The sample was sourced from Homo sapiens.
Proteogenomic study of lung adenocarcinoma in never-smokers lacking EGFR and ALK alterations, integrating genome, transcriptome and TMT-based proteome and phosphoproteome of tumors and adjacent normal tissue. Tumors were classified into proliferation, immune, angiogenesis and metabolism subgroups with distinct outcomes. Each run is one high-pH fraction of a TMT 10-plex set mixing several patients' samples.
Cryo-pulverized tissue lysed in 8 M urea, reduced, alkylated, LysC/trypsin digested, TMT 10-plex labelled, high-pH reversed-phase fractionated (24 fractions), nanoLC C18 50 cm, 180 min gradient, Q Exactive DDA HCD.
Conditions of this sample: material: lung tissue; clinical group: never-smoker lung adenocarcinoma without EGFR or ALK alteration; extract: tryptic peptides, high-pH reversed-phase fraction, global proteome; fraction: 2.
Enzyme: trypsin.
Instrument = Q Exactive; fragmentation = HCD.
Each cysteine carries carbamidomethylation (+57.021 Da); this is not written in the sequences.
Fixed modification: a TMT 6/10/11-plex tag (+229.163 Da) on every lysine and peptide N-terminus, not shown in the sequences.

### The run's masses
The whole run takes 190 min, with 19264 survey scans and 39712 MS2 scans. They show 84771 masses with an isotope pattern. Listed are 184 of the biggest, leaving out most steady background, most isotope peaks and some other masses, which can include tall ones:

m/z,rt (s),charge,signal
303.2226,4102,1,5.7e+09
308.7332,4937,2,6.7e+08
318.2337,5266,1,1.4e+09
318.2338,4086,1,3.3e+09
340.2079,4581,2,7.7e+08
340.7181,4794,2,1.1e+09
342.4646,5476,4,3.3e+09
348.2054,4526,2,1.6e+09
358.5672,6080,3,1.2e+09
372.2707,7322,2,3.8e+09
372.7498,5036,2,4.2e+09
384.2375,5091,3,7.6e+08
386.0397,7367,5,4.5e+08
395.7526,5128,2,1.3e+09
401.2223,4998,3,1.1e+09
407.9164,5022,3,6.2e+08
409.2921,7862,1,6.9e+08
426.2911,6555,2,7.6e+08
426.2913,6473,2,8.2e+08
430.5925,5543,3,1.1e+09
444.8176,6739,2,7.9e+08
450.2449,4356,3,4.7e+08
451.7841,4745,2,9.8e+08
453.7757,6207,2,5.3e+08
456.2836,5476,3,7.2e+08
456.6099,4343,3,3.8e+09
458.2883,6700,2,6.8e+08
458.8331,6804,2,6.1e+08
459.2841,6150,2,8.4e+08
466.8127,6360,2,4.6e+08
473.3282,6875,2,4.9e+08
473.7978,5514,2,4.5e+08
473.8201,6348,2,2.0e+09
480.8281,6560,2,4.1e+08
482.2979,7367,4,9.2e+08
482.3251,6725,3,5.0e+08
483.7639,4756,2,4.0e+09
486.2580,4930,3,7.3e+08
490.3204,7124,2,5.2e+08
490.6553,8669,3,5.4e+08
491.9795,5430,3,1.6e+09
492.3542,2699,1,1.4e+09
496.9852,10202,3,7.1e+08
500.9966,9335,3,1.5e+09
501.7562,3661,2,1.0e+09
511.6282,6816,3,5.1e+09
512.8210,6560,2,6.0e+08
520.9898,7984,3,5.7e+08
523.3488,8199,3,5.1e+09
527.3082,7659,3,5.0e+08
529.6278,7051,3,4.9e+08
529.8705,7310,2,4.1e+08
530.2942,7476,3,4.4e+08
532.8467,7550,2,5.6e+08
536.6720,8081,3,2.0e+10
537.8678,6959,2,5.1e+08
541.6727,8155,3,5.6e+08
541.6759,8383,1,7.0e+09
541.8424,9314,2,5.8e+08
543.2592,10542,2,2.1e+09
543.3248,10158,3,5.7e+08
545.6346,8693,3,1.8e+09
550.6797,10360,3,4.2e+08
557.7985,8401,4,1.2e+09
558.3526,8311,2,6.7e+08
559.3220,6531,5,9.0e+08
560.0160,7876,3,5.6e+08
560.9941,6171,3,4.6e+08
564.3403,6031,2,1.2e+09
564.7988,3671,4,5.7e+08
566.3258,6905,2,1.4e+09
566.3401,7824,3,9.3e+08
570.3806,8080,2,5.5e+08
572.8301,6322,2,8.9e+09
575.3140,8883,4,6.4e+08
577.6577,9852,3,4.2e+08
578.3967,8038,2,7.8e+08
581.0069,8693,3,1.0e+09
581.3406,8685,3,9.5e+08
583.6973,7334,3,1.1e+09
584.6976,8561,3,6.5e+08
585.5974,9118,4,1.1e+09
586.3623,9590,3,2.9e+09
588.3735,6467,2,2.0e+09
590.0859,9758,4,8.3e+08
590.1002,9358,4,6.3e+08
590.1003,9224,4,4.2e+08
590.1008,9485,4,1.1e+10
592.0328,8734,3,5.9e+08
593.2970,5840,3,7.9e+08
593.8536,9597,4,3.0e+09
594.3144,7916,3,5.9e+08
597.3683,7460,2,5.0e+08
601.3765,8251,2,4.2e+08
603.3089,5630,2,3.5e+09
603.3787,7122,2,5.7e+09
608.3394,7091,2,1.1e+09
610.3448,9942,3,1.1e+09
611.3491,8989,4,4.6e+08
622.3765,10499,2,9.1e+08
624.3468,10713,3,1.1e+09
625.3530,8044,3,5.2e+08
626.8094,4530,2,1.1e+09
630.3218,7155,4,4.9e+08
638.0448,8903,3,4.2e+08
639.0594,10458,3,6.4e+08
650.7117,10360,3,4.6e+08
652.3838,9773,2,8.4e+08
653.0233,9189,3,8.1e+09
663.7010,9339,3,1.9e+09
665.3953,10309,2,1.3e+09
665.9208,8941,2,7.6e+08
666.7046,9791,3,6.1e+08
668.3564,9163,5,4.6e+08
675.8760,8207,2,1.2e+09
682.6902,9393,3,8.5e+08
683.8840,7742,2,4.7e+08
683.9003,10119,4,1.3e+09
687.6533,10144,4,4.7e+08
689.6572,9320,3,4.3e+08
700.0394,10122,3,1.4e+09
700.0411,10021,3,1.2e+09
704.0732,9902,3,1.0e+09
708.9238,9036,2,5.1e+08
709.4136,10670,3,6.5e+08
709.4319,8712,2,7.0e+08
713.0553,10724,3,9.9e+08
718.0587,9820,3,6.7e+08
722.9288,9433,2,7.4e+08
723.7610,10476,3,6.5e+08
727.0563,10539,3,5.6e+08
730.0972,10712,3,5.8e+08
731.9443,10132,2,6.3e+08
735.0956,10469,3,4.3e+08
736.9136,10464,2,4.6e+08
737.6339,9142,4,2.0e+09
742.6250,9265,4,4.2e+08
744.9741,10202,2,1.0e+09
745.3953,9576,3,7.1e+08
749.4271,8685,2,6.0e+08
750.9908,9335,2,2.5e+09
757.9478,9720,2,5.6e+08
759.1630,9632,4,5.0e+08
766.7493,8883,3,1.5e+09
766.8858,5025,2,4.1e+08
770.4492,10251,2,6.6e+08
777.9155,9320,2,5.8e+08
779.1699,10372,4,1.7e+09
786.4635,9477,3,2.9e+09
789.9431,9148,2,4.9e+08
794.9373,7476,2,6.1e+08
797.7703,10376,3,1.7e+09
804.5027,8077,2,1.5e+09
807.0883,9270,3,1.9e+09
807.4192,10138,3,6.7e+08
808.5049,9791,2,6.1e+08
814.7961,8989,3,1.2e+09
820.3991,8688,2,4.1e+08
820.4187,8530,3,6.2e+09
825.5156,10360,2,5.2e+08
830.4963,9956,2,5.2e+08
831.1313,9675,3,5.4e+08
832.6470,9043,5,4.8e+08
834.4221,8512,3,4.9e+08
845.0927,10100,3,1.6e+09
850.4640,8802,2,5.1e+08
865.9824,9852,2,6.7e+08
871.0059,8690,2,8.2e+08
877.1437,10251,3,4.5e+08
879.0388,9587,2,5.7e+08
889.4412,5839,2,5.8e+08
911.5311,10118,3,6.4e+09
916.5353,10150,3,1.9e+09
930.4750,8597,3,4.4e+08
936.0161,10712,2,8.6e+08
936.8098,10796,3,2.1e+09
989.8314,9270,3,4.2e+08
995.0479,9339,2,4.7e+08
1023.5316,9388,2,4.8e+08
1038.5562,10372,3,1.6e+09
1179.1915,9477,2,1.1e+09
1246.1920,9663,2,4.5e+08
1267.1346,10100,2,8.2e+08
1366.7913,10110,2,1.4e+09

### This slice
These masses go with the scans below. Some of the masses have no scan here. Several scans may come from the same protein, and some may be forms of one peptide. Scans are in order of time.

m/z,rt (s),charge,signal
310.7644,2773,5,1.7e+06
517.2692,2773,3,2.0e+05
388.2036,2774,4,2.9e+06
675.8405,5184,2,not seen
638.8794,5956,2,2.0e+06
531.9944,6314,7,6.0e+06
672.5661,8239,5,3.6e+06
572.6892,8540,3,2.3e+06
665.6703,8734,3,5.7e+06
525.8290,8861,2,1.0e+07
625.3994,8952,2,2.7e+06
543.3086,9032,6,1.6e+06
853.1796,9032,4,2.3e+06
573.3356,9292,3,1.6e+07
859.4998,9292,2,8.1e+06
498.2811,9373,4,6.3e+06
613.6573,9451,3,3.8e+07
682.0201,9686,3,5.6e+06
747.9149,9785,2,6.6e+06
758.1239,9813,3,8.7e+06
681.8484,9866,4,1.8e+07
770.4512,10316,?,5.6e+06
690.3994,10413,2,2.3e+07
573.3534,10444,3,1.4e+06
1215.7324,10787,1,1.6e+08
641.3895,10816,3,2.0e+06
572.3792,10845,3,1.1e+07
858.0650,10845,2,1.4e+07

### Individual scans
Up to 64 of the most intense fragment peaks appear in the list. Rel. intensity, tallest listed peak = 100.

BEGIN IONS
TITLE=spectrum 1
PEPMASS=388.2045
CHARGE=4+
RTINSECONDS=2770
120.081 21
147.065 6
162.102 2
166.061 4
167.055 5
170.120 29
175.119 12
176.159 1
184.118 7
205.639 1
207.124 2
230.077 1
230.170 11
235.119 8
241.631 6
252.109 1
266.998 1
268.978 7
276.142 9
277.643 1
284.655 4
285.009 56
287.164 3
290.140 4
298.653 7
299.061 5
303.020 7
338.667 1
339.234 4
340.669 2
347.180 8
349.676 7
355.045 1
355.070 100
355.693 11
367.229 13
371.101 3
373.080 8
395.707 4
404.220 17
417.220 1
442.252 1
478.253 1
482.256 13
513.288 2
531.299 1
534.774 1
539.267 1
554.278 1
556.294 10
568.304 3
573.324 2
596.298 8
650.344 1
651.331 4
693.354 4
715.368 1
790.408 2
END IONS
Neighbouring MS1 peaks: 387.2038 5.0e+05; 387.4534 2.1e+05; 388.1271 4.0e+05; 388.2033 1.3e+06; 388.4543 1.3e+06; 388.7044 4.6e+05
Annotation: {"175.119": "y1 +R", "573.324": "y4 +NQR", "287.164": "y4++", "355.693": "y5++ +H", "404.220": "y6++ +P", "534.774": "y8++ +NF", "367.229": "b1 +H", "184.118": "b1++", "482.256": "b2 +D", "241.631": "b2++", "596.298": "b3 +N", "298.653": "b3++", "442.252": "y3-NH3", "556.294": "y4-NH3", "693.354": "y5-NH3", "347.180": "y5-NH3++", "790.408": "y6-NH3", "395.707": "y6-NH3++", "290.140": "b3-NH3++", "339.234": "a1", "568.304": "a3", "120.081": "imm F", "230.170": "tag ion"}
Sequences that fit:
1) HDNFPHNQRR | near certain

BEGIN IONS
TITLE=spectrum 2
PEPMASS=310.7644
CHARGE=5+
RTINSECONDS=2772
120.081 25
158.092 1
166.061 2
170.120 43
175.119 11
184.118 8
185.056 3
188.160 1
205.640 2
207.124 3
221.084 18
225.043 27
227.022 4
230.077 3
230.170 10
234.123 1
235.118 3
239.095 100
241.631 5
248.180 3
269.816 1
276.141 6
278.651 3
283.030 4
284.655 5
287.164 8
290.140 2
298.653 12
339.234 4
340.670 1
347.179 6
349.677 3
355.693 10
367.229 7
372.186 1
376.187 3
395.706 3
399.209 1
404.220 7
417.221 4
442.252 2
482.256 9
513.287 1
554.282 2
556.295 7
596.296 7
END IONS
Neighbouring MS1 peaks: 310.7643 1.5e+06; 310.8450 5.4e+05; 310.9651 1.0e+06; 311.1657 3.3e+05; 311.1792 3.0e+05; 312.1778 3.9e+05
Same neutral mass as scan 1, in a different charge state and at about the same time. The peaks in common include scan 1's b2, b2++, b3, b3++, y1, y4++, y5++ and y6++.
Annotation: {"175.119": "y1 +R", "287.164": "y4++ +NQR", "355.693": "y5++ +H", "404.220": "y6++ +P", "269.816": "y6+++", "367.229": "b1 +H", "184.118": "b1++", "482.256": "b2 +D", "241.631": "b2++", "596.296": "b3 +N", "298.653": "b3++", "372.186": "b4++ +F", "158.092": "y1-NH3", "442.252": "y3-NH3", "556.295": "y4-NH3", "278.651": "y4-NH3++", "347.179": "y5-NH3++", "395.706": "y6-NH3++", "290.140": "b3-NH3++", "339.234": "a1", "399.209": "internal NQR", "120.081": "imm F", "230.170": "tag ion"}
Sequences that fit:
1) HDNFPHNQRR | near certain

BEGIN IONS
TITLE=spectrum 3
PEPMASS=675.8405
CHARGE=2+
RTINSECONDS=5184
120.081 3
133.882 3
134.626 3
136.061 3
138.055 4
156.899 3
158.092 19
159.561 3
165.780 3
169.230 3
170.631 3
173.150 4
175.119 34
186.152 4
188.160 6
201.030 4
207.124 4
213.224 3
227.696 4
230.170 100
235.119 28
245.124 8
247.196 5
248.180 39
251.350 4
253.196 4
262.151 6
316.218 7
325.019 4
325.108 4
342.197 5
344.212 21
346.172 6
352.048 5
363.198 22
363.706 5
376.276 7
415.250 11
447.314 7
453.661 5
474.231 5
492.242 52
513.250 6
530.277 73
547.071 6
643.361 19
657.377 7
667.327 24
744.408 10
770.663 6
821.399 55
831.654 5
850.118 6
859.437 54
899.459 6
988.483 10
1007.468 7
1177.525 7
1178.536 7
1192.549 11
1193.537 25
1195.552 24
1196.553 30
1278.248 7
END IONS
Annotation: {"175.119": "y1 +R", "262.151": "y2 +S", "363.198": "y3 +T", "492.242": "y4 +E", "821.399": "y7 +LTD", "1007.468": "y9 +AD", "344.212": "b1 +N", "415.250": "b2 +A", "530.277": "b3 +D", "643.361": "b4 +L", "744.408": "b5 +T", "859.437": "b6 +D", "988.483": "b7 +E", "158.092": "y1-NH3", "245.124": "y2-NH3", "346.172": "y3-NH3", "474.231": "y4-H2O", "513.250": "b3-NH3", "316.218": "a1", "667.327": "prec-NH3++", "230.170": "tag ion"}
Sequences that fit:
1) NADLTDETSR | near certain

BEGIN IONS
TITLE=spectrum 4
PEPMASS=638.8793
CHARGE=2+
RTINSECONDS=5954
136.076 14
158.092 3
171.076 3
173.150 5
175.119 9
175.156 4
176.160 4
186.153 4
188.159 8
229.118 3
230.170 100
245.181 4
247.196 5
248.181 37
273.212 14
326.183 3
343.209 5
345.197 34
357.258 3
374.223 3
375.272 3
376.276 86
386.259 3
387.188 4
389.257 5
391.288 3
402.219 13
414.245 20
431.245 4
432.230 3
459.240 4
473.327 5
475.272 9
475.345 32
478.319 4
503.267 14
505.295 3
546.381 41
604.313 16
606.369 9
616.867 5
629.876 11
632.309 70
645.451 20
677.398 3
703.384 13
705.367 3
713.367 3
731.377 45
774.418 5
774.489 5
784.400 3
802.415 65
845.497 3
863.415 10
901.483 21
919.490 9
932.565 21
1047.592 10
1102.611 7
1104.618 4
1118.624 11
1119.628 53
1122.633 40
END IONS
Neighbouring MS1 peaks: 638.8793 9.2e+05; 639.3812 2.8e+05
Annotation: {"376.276": "y1 +K", "475.345": "y2 +V", "546.381": "y3 +A", "645.451": "y4 +V", "774.489": "y5 +E", "932.565": "y7 +GT", "345.197": "b1 +D", "402.219": "b2 +G", "503.267": "b3 +T", "632.309": "b4 +E", "731.377": "b5 +V", "802.415": "b6 +A", "901.483": "b7 +V", "713.367": "b5-H2O", "784.400": "b6-H2O", "374.223": "a2", "475.272": "a3", "604.313": "a4", "703.384": "a5", "774.418": "a6", "629.876": "prec-H2O++", "229.118": "internal EV", "387.188": "internal GTEV", "230.170": "tag ion"}
Sequences that fit:
1) DGTEVAVK | near certain

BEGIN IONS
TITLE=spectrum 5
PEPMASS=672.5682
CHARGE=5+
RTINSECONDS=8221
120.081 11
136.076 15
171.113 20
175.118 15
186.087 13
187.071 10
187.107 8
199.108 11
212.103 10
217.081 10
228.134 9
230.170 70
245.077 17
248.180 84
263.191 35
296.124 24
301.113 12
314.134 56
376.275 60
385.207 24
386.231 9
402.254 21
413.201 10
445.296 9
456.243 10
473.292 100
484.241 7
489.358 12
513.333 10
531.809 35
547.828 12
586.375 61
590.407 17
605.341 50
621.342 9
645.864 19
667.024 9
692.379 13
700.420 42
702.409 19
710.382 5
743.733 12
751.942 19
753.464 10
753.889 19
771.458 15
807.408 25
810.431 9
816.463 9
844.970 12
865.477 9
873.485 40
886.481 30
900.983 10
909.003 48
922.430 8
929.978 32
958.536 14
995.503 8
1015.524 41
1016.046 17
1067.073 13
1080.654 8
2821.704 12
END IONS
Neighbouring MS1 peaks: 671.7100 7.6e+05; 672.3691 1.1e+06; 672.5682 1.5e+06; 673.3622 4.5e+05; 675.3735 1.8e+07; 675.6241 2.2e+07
Annotation: {"376.275": "y1 +K", "513.333": "y2 +H", "531.809": "y6++", "645.864": "y8++ +LD", "702.409": "y9++ +L", "751.942": "y10++ +V", "816.463": "y11++ +E", "844.970": "y12++ +G", "873.485": "y13++ +G", "909.003": "y14++ +A", "958.536": "y15++ +V", "1016.046": "y16++ +D", "743.733": "y18+++ +PT", "402.254": "b2 +TA", "473.292": "b3 +A", "586.375": "b4 +I", "700.420": "b5 +N", "771.458": "b6 +A", "886.481": "b7 +D", "1015.524": "b8 +E", "445.296": "a3", "171.113": "internal VA", "186.087": "internal NA", "187.071": "internal AD", "199.108": "internal PT", "217.081": "internal TD", "228.134": "internal IN", "245.077": "internal DE", "296.124": "internal PTD-H2O", "301.113": "internal NAD", "314.134": "internal PTD", "413.201": "internal PTDV", "484.241": "internal PTDVA", "230.170": "tag ion"}
Sequences that fit:
1) TAAINADELPTDVAGGEVLLDRHQQHK at M+2 | near certain

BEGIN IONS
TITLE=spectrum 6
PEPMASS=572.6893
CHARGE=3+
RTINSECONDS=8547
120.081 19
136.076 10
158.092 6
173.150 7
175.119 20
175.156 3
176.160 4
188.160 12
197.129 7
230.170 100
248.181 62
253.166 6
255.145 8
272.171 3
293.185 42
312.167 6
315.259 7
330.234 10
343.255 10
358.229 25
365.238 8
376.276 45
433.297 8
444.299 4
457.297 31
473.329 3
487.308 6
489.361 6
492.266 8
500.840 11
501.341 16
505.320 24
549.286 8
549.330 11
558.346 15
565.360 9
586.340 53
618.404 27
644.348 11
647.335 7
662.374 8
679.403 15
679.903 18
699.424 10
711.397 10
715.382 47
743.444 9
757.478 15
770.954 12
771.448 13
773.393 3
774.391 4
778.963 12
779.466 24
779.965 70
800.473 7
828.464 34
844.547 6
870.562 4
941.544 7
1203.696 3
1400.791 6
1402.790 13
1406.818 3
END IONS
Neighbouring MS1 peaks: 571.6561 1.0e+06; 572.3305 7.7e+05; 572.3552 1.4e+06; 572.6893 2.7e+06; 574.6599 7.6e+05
Annotation: {"376.276": "y1 +K", "505.320": "y2 +E", "253.166": "y2++", "618.404": "y3 +L", "444.299": "y5++ +LR", "500.840": "y6++ +I", "565.360": "y7++ +E", "358.229": "b1 +Q", "457.297": "b2 +V", "586.340": "b3 +E", "715.382": "b4 +E", "828.464": "b5 +I", "941.544": "b6 +L", "549.330": "b7++ +R", "487.308": "y2-H2O", "757.478": "y4-NH3", "870.562": "y5-NH3", "330.234": "a1", "558.346": "a3", "800.473": "a5", "230.170": "tag ion", "501.341": "y6++ iso1"}
Sequences that fit:
1) QVEEILRLEK at M+1 | near certain

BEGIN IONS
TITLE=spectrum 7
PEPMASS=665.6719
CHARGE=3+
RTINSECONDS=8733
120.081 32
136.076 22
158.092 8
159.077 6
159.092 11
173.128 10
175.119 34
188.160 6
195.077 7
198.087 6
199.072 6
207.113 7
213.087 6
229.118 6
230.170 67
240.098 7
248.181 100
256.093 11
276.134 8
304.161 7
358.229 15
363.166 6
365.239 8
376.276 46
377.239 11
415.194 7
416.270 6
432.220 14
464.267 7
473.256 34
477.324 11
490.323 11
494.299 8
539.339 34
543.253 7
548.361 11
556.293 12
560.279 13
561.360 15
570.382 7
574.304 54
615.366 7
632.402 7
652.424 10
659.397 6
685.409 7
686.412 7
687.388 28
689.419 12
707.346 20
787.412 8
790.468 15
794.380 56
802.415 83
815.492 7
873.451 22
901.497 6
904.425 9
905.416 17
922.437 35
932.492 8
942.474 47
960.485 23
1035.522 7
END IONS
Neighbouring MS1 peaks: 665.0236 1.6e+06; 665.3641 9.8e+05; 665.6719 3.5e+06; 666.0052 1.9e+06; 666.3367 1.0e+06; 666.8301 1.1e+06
Annotation: {"175.119": "y1 +R", "304.161": "y2 +E", "432.220": "y3 +Q", "560.279": "y4 +Q", "707.346": "y5 +F", "794.380": "y6 +S", "922.437": "y7 +Q", "1035.522": "y8 +L", "358.229": "b1 +Q", "473.256": "b2 +D", "574.304": "b3 +T", "687.388": "b4 +L", "802.415": "b5 +D", "873.451": "b6 +A", "960.485": "b7 +S", "158.092": "y1-NH3", "415.194": "y3-NH3", "543.253": "y4-NH3", "904.425": "y7-H2O", "905.416": "y7-NH3", "556.293": "b3-H2O", "942.474": "b7-H2O", "659.397": "a4", "932.492": "a7", "159.077": "internal AS", "229.118": "internal LD", "276.134": "internal FQ", "363.166": "internal QSF", "120.081": "imm F", "230.170": "tag ion"}
Sequences that fit:
1) QDTLDASLQSFQQER | near certain

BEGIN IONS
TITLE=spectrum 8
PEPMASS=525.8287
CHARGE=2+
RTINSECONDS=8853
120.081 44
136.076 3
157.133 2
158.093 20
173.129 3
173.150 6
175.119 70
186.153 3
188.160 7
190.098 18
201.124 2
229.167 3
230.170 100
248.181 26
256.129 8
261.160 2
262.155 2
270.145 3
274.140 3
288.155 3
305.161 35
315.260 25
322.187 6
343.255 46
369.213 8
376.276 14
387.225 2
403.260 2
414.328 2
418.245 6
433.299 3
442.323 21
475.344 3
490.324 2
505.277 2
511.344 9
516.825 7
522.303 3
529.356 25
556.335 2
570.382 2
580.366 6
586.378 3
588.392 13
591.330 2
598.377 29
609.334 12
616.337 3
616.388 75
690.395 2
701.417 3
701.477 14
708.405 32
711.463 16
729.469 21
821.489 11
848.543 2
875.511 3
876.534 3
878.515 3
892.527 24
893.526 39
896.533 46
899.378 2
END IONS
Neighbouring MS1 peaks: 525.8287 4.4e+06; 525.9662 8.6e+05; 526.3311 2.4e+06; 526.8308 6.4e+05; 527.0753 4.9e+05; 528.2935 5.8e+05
Annotation: {"175.119": "y1 +R", "322.187": "y2 +F", "522.303": "y4 +SI", "609.334": "y5 +S", "708.405": "y6 +V", "343.255": "b1 +I", "442.323": "b2 +V", "529.356": "b3 +S", "616.388": "b4 +S", "729.469": "b5 +I", "876.534": "b6 +F", "158.093": "y1-NH3", "305.161": "y2-NH3", "418.245": "y3-NH3", "505.277": "y4-NH3", "591.330": "y5-H2O", "690.395": "y6-H2O", "511.344": "b3-H2O", "598.377": "b4-H2O", "711.463": "b5-H2O", "315.260": "a1", "414.328": "a2", "588.392": "a4", "701.477": "a5", "848.543": "a6", "516.825": "prec-H2O++", "173.129": "internal SI-CO", "201.124": "internal SI", "256.129": "internal VSS-H2O", "261.160": "internal IF", "270.145": "internal SSI-H2O", "274.140": "internal VSS", "288.155": "internal SSI", "387.225": "internal VSSI", "120.081": "imm F", "230.170": "tag ion"}
Sequences that fit:
1) IVSSIFR | near certain

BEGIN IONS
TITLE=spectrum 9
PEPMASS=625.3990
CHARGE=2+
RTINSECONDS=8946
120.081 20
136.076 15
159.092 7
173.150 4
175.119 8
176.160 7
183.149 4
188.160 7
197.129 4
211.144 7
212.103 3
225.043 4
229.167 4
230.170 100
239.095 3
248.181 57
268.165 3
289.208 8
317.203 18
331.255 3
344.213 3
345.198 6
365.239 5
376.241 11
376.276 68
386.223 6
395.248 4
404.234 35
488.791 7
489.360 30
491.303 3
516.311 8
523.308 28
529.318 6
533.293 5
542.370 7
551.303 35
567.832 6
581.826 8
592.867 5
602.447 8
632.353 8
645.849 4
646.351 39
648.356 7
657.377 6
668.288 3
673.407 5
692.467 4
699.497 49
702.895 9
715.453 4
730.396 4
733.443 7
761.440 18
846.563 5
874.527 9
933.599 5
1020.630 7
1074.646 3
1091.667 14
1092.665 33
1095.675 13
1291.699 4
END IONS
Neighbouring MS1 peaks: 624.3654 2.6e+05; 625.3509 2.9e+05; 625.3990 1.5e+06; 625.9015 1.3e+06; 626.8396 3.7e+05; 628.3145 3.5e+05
Annotation: {"376.276": "y1 +K", "489.360": "y2 +L", "602.447": "y3 +L", "699.497": "y4 +P", "846.563": "y5 +F", "933.599": "y6 +S", "317.203": "b1 +S", "404.234": "b2 +S", "551.303": "b3 +F", "648.356": "b4 +P", "761.440": "b5 +L", "874.527": "b6 +L", "386.223": "b2-H2O", "533.293": "b3-H2O", "289.208": "a1", "376.241": "a2", "523.308": "a3", "733.443": "a5", "183.149": "internal PL-CO", "211.144": "internal PL", "120.081": "imm F", "230.170": "tag ion"}
Sequences that fit:
1) SSFPLLK | near certain

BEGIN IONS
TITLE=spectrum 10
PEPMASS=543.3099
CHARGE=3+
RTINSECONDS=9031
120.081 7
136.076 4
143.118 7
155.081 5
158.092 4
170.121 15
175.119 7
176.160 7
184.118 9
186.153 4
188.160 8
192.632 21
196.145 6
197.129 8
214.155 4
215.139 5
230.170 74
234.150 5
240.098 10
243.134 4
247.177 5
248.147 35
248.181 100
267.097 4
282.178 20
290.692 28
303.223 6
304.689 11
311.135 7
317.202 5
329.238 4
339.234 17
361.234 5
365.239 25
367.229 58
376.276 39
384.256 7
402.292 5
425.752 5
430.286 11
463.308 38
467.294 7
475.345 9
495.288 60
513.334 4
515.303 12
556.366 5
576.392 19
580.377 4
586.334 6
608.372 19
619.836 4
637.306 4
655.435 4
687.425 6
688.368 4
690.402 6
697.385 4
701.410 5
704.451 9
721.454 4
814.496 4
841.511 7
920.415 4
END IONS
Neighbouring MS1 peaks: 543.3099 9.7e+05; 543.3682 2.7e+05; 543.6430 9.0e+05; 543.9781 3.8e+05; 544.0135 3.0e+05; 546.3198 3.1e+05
Annotation: {"175.119": "y1 +R", "367.229": "b1 +H", "184.118": "b1++", "495.288": "b2 +Q", "248.147": "b2++", "608.372": "b3 +L", "304.689": "b3++", "721.454": "b4 +L", "361.234": "b4++", "425.752": "b5++ +E", "158.092": "y1-NH3", "339.234": "a1", "467.294": "a2", "580.377": "a3", "230.170": "tag ion"}
Sequences that fit:
1) HQLLEREMLAR at M+3 | very likely

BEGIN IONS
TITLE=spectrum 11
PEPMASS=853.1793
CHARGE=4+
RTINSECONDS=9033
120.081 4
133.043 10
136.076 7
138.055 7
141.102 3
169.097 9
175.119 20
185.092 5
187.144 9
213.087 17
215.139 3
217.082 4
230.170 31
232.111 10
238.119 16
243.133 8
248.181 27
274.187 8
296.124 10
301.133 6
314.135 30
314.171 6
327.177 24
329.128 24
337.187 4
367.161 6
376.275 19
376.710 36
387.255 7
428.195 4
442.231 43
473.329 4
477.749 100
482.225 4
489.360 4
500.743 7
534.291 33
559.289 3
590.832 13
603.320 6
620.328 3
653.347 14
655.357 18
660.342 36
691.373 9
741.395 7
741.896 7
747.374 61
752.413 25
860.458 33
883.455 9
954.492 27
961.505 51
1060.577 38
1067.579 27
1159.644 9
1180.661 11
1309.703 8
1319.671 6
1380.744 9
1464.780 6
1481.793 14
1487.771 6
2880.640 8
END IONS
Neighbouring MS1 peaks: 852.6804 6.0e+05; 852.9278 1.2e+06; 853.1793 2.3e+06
Annotation: {"175.119": "y1 +R", "274.187": "y2 +V", "603.320": "y5 +NQS", "660.342": "y6 +G", "747.374": "y7 +S", "860.458": "y8 +L", "961.505": "y9 +T", "1060.577": "y10 +V", "1159.644": "y11 +V", "1319.671": "y12 +C", "1487.771": "y14 +PA", "296.124": "internal TPD-H2O", "314.135": "internal TPD", "314.171": "internal LEA", "329.128": "internal PAC", "428.195": "internal PACV", "482.225": "internal PDTPA", "133.043": "imm C(cam)", "230.170": "tag ion"}
Sequences that fit:
1) M(ox)GMEAVM(ox)ALLEATPDTPACVVTLSGNQSVR | toss-up
2) M(ox)GM(ox)EAVMALLEATPDTPACVVTLSGNQSVR | long shot
3) MGM(ox)EAVM(ox)ALLEATPDTPACVVTLSGNQSVR | long shot
Positional isomers that this scan does not fully resolve.

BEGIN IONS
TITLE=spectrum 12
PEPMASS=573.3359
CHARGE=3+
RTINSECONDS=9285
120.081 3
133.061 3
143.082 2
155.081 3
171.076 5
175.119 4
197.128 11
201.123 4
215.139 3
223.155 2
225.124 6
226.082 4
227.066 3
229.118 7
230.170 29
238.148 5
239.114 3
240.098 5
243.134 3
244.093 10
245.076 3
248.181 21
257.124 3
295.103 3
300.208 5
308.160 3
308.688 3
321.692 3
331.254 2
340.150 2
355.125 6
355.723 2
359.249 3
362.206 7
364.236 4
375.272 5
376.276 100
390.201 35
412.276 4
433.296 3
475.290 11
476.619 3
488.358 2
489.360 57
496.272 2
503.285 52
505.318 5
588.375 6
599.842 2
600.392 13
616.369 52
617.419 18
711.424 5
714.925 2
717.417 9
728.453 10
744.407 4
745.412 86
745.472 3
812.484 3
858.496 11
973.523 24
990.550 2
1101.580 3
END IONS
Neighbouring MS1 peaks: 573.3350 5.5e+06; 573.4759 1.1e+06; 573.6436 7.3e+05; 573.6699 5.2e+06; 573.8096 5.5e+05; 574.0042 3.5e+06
Annotation: {"376.276": "y1 +K", "489.360": "y2 +I", "617.419": "y3 +Q", "745.472": "y4 +Q", "390.201": "b1 +C", "503.285": "b2 +L", "616.369": "b3 +L", "745.412": "b4 +E", "858.496": "b5 +L", "973.523": "b6 +D", "1101.580": "b7 +Q", "359.249": "y1-NH3", "600.392": "y3-NH3", "728.453": "y4-NH3", "599.842": "y8-NH3++", "362.206": "a1", "475.290": "a2", "588.375": "a3", "717.417": "a4", "201.123": "internal LD-CO", "215.139": "internal LE-CO", "225.124": "internal LE-H2O", "229.118": "internal LD", "243.134": "internal LE", "244.093": "internal DQ", "257.124": "internal QQ", "230.170": "tag ion"}
Sequences that fit:
1) CLLELDQQIK | near certain

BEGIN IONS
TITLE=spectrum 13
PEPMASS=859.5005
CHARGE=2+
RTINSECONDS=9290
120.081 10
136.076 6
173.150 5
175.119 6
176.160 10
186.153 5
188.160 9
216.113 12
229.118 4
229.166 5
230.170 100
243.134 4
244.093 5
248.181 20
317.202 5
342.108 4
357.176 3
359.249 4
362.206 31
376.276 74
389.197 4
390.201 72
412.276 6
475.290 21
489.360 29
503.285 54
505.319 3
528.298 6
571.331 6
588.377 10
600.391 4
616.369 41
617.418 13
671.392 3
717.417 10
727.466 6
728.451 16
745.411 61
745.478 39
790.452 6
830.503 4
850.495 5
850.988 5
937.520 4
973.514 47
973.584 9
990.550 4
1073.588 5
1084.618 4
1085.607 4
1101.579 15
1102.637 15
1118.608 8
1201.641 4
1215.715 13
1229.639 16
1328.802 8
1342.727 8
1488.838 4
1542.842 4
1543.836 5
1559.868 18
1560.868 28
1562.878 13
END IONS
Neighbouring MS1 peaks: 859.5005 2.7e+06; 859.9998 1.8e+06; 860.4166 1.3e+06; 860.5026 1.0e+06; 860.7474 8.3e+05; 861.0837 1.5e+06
Same neutral mass as scan 12, at another charge and at about the same time. Recurring here: scan 12's b3, b4, b6, b7, y1, y2, y3 and y4.
Annotation: {"376.276": "y1 +K", "489.360": "y2 +I", "617.418": "y3 +Q", "745.478": "y4 +Q", "973.584": "y6 +LD", "1102.637": "y7 +E", "1215.715": "y8 +L", "1328.802": "y9 +L", "390.201": "b1 +C", "503.285": "b2 +L", "616.369": "b3 +L", "745.411": "b4 +E", "973.514": "b6 +LD", "1101.579": "b7 +Q", "1229.639": "b8 +Q", "1342.727": "b9 +I", "359.249": "y1-NH3", "600.391": "y3-NH3", "727.466": "y4-H2O", "728.451": "y4-NH3", "1084.618": "y7-H2O", "1085.607": "y7-NH3", "362.206": "a1", "475.290": "a2", "588.377": "a3", "717.417": "a4", "1073.588": "a7", "1201.641": "a8", "850.495": "prec-H2O++", "850.988": "prec-NH3++", "229.118": "internal LD", "243.134": "internal LE", "244.093": "internal DQ", "357.176": "internal LDQ", "230.170": "tag ion"}
Sequences that fit:
1) CLLELDQQIK | near certain

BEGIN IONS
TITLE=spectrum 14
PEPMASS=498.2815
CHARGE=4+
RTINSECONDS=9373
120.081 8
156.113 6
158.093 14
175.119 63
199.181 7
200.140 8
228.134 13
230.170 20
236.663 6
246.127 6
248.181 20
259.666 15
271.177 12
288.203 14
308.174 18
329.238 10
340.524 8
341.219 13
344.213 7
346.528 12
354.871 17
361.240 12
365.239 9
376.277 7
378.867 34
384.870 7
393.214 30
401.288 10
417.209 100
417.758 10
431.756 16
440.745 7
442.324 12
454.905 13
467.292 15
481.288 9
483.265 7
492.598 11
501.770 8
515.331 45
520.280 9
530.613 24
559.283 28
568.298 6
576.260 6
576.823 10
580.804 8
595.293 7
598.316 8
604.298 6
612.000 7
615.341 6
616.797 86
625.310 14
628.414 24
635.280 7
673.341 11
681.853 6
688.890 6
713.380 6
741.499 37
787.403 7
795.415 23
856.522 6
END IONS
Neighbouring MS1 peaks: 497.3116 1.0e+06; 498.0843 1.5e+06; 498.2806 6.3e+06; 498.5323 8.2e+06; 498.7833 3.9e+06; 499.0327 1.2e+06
Annotation: {"175.119": "y1 +R", "288.203": "y2 +L", "401.288": "y3 +L", "515.331": "y4 +N", "628.414": "y5 +L", "741.499": "y6 +L", "856.522": "y7 +D", "344.213": "b1 +N", "615.341": "b3 +RD", "308.174": "b3++", "340.524": "b6+++ +TFR", "378.867": "b7+++ +D", "625.310": "b8++ +D", "417.209": "b8+++", "681.853": "b9++ +L", "454.905": "b9+++", "492.598": "b10+++ +L", "795.415": "b11++ +N", "530.613": "b11+++", "158.093": "y1-NH3", "271.177": "y2-NH3", "598.316": "b3-NH3", "501.770": "b6-NH3++", "559.283": "b7-NH3++", "616.797": "b8-NH3++", "673.341": "b9-NH3++", "200.140": "internal LN-CO", "228.134": "internal LN", "341.219": "internal LLN", "120.081": "imm F", "230.170": "tag ion"}
Sequences that fit:
1) NRDTFRDDLLNLLR | near certain

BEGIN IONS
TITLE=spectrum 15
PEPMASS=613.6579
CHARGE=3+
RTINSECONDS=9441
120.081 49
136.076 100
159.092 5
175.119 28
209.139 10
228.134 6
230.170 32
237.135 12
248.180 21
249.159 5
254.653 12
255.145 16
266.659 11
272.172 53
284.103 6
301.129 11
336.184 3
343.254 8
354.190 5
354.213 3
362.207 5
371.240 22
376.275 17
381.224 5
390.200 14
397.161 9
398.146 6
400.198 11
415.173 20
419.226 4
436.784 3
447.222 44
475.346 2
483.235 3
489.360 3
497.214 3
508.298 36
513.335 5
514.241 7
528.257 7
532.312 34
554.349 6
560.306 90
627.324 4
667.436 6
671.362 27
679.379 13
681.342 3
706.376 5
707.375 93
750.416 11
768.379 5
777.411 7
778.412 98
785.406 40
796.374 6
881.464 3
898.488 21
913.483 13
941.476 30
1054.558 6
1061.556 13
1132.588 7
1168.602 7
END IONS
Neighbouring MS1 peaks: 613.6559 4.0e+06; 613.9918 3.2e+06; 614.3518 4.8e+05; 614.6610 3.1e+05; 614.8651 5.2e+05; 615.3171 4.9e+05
Annotation: {"175.119": "y1 +R", "272.172": "y2 +P", "371.240": "y3 +V", "508.298": "y4 +H", "254.653": "y4++", "671.362": "y5 +Y", "336.184": "y5++", "785.406": "y6 +N", "898.488": "y7 +L", "1061.556": "y8 +Y", "1132.588": "y9 +A", "390.200": "b1 +C", "447.222": "b2 +G", "560.306": "b3 +I", "707.375": "b4 +F", "778.412": "b5 +A", "941.476": "b6 +Y", "1054.558": "b7 +L", "1168.602": "b8 +N", "255.145": "y2-NH3", "354.213": "y3-NH3", "768.379": "y6-NH3", "881.464": "y7-NH3", "362.207": "a1", "419.226": "a2", "532.312": "a3", "679.379": "a4", "750.416": "a5", "913.483": "a6", "209.139": "internal HV-CO", "228.134": "internal LN", "237.135": "internal HV", "301.129": "internal YH", "400.198": "internal YHV", "415.173": "internal NYH", "514.241": "internal NYHV", "528.257": "internal LNYH", "120.081": "imm F", "136.076": "imm Y", "230.170": "tag ion"}
Sequences that fit:
1) CGIFAYLNYHVPR | near certain

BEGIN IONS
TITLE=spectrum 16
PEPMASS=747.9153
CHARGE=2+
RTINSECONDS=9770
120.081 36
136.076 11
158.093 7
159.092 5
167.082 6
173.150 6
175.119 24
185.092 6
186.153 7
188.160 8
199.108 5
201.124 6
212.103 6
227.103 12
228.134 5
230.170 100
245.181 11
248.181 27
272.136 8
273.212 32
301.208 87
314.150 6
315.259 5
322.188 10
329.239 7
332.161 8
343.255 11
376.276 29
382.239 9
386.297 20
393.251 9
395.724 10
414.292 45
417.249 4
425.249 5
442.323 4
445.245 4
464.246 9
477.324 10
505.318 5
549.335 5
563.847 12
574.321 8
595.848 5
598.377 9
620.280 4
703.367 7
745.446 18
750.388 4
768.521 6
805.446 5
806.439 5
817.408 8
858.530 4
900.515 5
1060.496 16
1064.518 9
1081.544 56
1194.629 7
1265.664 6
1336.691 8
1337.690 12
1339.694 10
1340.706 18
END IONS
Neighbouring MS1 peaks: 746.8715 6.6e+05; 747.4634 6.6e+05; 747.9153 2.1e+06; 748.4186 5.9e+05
Annotation: {"175.119": "y1 +R", "750.388": "y6", "1081.544": "y9 +PSF", "1194.629": "y10 +I", "301.208": "b1 +A", "414.292": "b2 +I", "598.377": "b4 +PS", "745.446": "b5 +F", "858.530": "b6 +L", "158.093": "y1-NH3", "272.136": "y2-NH3", "620.280": "y5-NH3", "1064.518": "y9-NH3", "273.212": "a1", "386.297": "a2", "167.082": "internal PS-H2O", "185.092": "internal PS", "228.134": "internal LN", "314.150": "internal PSF-H2O", "332.161": "internal PSF", "445.245": "internal IPSF", "120.081": "imm F", "230.170": "tag ion"}
Sequences that fit:
1) AIPSFLNSFNR | near certain

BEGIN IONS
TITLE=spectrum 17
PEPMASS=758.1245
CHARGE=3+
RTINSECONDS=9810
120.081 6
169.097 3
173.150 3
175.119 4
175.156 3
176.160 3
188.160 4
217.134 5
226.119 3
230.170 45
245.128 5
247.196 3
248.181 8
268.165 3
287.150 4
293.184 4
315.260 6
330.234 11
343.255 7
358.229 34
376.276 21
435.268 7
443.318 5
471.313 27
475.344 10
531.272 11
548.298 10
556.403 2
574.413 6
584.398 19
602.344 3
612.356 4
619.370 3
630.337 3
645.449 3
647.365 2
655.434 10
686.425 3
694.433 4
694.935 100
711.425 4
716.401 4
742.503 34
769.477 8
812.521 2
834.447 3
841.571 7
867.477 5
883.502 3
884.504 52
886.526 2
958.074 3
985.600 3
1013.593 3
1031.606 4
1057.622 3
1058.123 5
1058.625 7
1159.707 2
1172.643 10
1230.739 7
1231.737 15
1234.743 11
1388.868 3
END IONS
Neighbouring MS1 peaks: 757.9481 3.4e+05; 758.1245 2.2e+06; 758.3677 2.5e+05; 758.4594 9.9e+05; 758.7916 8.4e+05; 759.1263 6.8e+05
Annotation: {"376.276": "y1 +K", "475.344": "y2 +V", "574.413": "y3 +V", "645.449": "y4 +A", "742.503": "y5 +P", "841.571": "y6 +V", "1388.868": "y10", "694.935": "y10++", "958.074": "y15++", "358.229": "b1 +Q", "471.313": "b2 +L", "584.398": "b3 +L", "655.434": "b4 +A", "769.477": "b5 +N", "884.504": "b6 +D", "716.401": "b10++", "686.425": "y10-NH3++", "867.477": "b6-NH3", "330.234": "a1", "443.318": "a2", "556.403": "a3", "169.097": "internal PA", "217.134": "internal PF-CO", "245.128": "internal PF", "268.165": "internal VPA", "548.298": "internal PFFR", "647.365": "internal PFFRV", "120.081": "imm F", "230.170": "tag ion"}
Sequences that fit:
1) QLLANDPFFRVPAVVK | near certain

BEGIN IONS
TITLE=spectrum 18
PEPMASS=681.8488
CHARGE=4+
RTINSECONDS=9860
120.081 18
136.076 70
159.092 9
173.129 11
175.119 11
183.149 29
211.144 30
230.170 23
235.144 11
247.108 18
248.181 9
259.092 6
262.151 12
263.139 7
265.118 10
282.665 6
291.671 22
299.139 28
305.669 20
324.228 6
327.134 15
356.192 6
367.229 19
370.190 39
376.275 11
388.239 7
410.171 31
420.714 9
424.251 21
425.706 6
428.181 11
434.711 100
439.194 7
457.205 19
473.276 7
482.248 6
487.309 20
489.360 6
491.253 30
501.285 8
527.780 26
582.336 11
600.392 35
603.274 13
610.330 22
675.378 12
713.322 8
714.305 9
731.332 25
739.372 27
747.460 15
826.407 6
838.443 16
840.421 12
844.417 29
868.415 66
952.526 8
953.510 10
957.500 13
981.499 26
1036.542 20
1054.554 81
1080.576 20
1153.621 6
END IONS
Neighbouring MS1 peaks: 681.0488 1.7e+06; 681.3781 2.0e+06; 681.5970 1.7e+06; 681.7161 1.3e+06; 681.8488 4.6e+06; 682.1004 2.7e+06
Annotation: {"175.119": "y1 +R", "262.151": "y2 +S", "367.229": "b1 +H", "424.251": "b2 +G", "610.330": "b3 +W", "305.669": "b3++", "739.372": "b4 +E", "370.190": "b4++", "868.415": "b5 +E", "434.711": "b5++", "981.499": "b6 +L", "491.253": "b6++", "1080.576": "b7 +V", "603.274": "y5-CH4SO", "731.332": "y6-CH4SO", "844.417": "y7-CH4SO", "957.500": "y8-CH4SO", "1054.554": "y9-CH4SO", "1153.621": "y10-CH4SO", "425.706": "b5-H2O++", "482.248": "b6-H2O++", "582.336": "a3", "840.421": "a5", "953.510": "a6", "183.149": "internal PL-CO", "211.144": "internal PL", "235.144": "internal VY-CO", "247.108": "internal YT-H2O", "259.092": "internal EE", "263.139": "internal VY", "265.118": "internal YT", "299.139": "internal YY-CO", "324.228": "internal PLI", "327.134": "internal YY", "410.171": "internal YYT-H2O", "428.181": "internal YYT", "136.076": "imm Y", "159.092": "imm W", "230.170": "tag ion"}
Sequences that fit:
1) HGWEELVYYTVPLIQEM(ox)ESR | very likely

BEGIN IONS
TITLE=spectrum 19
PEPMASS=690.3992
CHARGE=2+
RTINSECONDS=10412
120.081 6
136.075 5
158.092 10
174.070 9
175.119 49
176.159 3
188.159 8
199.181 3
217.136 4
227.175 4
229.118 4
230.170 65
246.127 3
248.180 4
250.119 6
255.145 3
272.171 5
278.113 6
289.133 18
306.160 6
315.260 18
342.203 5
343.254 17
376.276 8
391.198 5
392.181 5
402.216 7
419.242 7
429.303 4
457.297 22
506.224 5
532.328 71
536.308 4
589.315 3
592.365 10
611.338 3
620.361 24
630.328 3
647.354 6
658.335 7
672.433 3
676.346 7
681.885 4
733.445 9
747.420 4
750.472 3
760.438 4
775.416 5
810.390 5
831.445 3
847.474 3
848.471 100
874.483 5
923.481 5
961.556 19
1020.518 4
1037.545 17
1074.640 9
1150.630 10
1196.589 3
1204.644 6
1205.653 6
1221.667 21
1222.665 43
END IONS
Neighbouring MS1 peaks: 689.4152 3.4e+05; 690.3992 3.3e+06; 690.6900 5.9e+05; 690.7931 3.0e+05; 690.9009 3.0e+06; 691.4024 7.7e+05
Annotation: {"175.119": "y1 +R", "306.160": "y2 +M", "419.242": "y3 +L", "532.328": "y4 +I", "647.354": "y5 +D", "760.438": "y6 +L", "1037.545": "y8 +NY", "343.254": "b1 +L", "457.297": "b2 +N", "620.361": "b3 +Y", "733.445": "b4 +L", "848.471": "b5 +D", "961.556": "b6 +I", "1074.640": "b7 +L", "158.092": "y1-NH3", "289.133": "y2-NH3", "402.216": "y3-NH3", "630.328": "y5-NH3", "1020.518": "y8-NH3", "831.445": "b5-NH3", "315.260": "a1", "429.303": "a2", "592.365": "a3", "681.885": "prec-NH3++", "199.181": "internal IL-CO", "227.175": "internal IL", "229.118": "internal LD", "250.119": "internal NY-CO", "278.113": "internal NY", "342.203": "internal LDI", "391.198": "internal NYL", "392.181": "internal YLD", "506.224": "internal NYLD", "136.075": "imm Y", "230.170": "tag ion"}
Sequences that fit:
1) LNYLDILMR | near certain

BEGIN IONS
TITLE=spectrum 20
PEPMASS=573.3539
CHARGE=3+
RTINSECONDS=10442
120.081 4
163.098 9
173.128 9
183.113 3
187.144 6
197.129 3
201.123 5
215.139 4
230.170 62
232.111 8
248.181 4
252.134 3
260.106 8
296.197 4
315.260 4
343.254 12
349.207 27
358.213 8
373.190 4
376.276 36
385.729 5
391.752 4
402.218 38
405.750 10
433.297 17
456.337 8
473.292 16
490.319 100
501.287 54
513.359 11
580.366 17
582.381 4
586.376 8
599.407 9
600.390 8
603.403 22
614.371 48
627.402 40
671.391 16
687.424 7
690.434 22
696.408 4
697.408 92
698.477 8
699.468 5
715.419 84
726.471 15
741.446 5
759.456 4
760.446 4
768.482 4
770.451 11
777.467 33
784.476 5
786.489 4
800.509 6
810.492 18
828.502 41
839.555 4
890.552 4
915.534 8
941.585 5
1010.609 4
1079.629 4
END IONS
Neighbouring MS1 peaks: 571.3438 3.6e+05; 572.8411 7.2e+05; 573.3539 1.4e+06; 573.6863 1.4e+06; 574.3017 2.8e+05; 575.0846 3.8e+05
Annotation: {"376.276": "y1 +K", "490.319": "y2 +N", "603.403": "y3 +I", "690.434": "y4 +S", "777.467": "y5 +S", "890.552": "y6 +L", "402.218": "b2 +GD", "501.287": "b3 +V", "614.371": "b4 +L", "715.419": "b5 +T", "828.502": "b6 +L", "941.585": "b7 +L", "586.376": "y3-NH3", "759.456": "y5-H2O", "760.446": "y5-NH3", "697.408": "b5-H2O", "810.492": "b6-H2O", "1010.609": "b8-H2O", "473.292": "a3", "687.424": "a5", "800.509": "a6", "173.128": "internal LS-CO", "183.113": "internal LS-H2O", "187.144": "internal LT-CO", "197.129": "internal LT-H2O", "201.123": "internal LS", "215.139": "internal LT", "230.170": "tag ion"}
Sequences that fit:
1) GDVLTLLSSINK | near certain

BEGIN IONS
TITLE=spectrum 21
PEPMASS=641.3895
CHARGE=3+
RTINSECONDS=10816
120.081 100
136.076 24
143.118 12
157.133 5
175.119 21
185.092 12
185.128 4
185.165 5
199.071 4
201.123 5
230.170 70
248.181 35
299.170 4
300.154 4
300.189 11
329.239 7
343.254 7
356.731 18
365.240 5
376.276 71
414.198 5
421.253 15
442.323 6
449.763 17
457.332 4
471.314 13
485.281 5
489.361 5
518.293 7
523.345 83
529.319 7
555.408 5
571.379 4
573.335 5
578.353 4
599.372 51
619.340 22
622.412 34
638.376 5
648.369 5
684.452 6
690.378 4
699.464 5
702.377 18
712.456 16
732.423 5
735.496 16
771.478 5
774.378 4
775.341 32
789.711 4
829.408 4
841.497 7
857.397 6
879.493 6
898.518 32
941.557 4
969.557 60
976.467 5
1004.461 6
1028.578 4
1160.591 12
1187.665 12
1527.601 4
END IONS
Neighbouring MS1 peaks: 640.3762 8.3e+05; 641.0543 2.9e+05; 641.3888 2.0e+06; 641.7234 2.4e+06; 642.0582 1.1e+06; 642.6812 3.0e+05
Annotation: {"376.276": "y1 +K", "523.345": "y2 +F", "622.412": "y3 +V", "735.496": "y4 +L", "343.254": "b1 +I", "471.314": "b2 +Q", "599.372": "b3 +Q", "712.456": "b4 +L", "841.497": "b5 +E", "898.518": "b6 +G", "969.557": "b7 +A", "1187.665": "b9 +FA", "571.379": "a3", "941.557": "a7", "157.133": "internal AL-CO", "185.128": "internal AL", "300.154": "internal LEG", "120.081": "imm F", "230.170": "tag ion"}
Sequences that fit:
1) IQQLEGAFALVFK | near certain

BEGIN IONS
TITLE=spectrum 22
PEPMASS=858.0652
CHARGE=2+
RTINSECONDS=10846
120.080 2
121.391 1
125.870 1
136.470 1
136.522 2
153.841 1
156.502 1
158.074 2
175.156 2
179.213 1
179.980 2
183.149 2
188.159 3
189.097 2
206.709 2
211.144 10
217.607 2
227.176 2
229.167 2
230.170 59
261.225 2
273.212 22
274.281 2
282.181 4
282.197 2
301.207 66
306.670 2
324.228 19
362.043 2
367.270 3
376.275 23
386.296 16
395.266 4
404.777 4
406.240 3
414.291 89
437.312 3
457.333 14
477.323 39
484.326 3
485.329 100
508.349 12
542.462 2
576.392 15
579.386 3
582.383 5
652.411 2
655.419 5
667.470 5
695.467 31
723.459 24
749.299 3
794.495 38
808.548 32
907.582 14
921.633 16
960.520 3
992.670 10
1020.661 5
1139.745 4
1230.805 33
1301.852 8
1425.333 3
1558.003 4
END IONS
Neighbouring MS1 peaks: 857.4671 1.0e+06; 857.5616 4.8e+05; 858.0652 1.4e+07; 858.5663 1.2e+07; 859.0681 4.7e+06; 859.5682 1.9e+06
Annotation: {"376.275": "y1 +K", "477.323": "y2 +T", "576.392": "y3 +V", "723.459": "y4 +F", "794.495": "y5 +A", "907.582": "y6 +L", "1020.661": "y7 +L", "1230.805": "y9 +PL", "301.207": "b1 +A", "414.291": "b2 +L", "485.329": "b3 +A", "582.383": "b4 +P", "695.467": "b5 +L", "808.548": "b6 +L", "921.633": "b7 +L", "992.670": "b8 +A", "1139.745": "b9 +F", "273.212": "a1", "386.296": "a2", "457.333": "a3", "667.470": "a5", "183.149": "internal PL-CO", "211.144": "internal PL", "227.176": "internal LL", "282.181": "internal LAP", "324.228": "internal PLL", "395.266": "internal LAPL", "437.312": "internal PLLL", "508.349": "internal PLLLA", "655.419": "internal PLLLAF", "120.080": "imm F", "230.170": "tag ion"}
Sequences that fit:
1) ALAPLLLAFVTK | near certain

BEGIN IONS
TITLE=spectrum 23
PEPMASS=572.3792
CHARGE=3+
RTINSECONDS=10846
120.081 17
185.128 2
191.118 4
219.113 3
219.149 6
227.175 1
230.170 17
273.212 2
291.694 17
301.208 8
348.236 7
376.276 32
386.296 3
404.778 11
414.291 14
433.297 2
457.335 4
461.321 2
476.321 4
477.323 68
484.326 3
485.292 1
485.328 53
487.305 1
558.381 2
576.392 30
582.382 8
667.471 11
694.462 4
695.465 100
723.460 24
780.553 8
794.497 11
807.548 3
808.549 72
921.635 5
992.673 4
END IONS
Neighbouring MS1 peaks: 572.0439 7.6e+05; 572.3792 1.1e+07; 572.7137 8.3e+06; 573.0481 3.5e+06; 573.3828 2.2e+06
The same neutral mass as scan 22, at another charge and at about the same time. The peaks in common include scan 22's b6, b7, b8, y1, y2, y3, y4 and y5.
Annotation: {"376.276": "y1 +K", "477.323": "y2 +T", "576.392": "y3 +V", "723.460": "y4 +F", "794.497": "y5 +A", "301.208": "b1 +A", "414.291": "b2 +L", "485.328": "b3 +A", "582.382": "b4 +P", "695.465": "b5 +L", "808.549": "b6 +L", "921.635": "b7 +L", "992.673": "b8 +A", "558.381": "y3-H2O", "273.212": "a1", "386.296": "a2", "457.335": "a3", "667.471": "a5", "780.553": "a6", "185.128": "internal LA", "191.118": "internal AF-CO", "219.113": "internal AF", "227.175": "internal LL", "120.081": "imm F", "230.170": "tag ion"}
Sequences that fit:
1) ALAPLLLAFVTK | near certain

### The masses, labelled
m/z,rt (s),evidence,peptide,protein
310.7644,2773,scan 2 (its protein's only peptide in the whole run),HDNFPHNQRR,TSNAX (rests on one peptide)
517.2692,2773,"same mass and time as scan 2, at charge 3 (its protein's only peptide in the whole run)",HDNFPHNQRR,TSNAX (rests on one peptide)
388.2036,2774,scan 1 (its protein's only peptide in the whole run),HDNFPHNQRR,TSNAX (rests on one peptide)
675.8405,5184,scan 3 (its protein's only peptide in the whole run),NADLTDETSR,YEATS2 (rests on one peptide)
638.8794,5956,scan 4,DGTEVAVK,COQ8B
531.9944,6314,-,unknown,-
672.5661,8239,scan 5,TAAINADELPTDVAGGEVLLDRHQQHK at M+2,SPTA1
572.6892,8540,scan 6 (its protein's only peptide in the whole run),QVEEILRLEK at M+1,MYO10 (rests on one peptide)
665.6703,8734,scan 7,QDTLDASLQSFQQER,SPTA1
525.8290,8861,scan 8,IVSSIFR,PSME3IP1
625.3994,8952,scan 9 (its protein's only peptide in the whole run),SSFPLLK,GSTA1 (or a close relative) (rests on one peptide)
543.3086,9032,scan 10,HQLLEREMLAR at M+3,SPTA1
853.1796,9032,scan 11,M(ox)GMEAVM(ox)ALLEATPDTPACVVTLSGNQSVR (site uncertain),PFKL
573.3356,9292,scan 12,CLLELDQQIK,SPTA1
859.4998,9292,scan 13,CLLELDQQIK,SPTA1
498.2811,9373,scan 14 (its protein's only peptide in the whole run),NRDTFRDDLLNLLR,MYO10 (rests on one peptide)
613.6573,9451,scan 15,CGIFAYLNYHVPR,GFPT1
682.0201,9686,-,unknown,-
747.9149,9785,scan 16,AIPSFLNSFNR,URB2
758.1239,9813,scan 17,QLLANDPFFRVPAVVK,COQ8B
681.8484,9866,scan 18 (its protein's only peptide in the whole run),HGWEELVYYTVPLIQEM(ox)ESR,NIPSNAP2 (rests on one peptide)
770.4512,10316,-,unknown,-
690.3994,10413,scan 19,LNYLDILMR,ITGA6
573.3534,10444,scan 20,GDVLTLLSSINK,SPTA1
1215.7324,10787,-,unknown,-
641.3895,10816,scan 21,IQQLEGAFALVFK,GFPT1 (or a close relative)
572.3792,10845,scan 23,ALAPLLLAFVTK,RANGAP1
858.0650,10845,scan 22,ALAPLLLAFVTK,RANGAP1

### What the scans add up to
- Scans 4 and 17: 2 peptides of Atypical kinase COQ8B, mitochondrial (COQ8B, Q96D53). These scans cover residues 230-237 and 299-314 of its 544 residues.
- Scans 5, 7, 10, 12, 13 and 20: 5 peptides of Spectrin alpha chain, erythrocytic 1 (SPTA1, P02549). These scans cover residues 390-416, 1001-1012, 1649-1659, 1970-1984 and 2101-2110 of its 2419 residues.
- Scans 6 and 14: 2 peptides of Unconventional myosin-X (MYO10, Q9HD67). These scans cover residues 564-577 and 886-895 of its 2058 residues.
- Scans 15 and 21: 2 peptides of Glutamine--fructose-6-phosphate aminotransferase [isomerizing] 1 (GFPT1, Q06210). These scans cover residues 2-14 and 178-190 of its 699 residues. 1 of the peptides could also come from a close relative.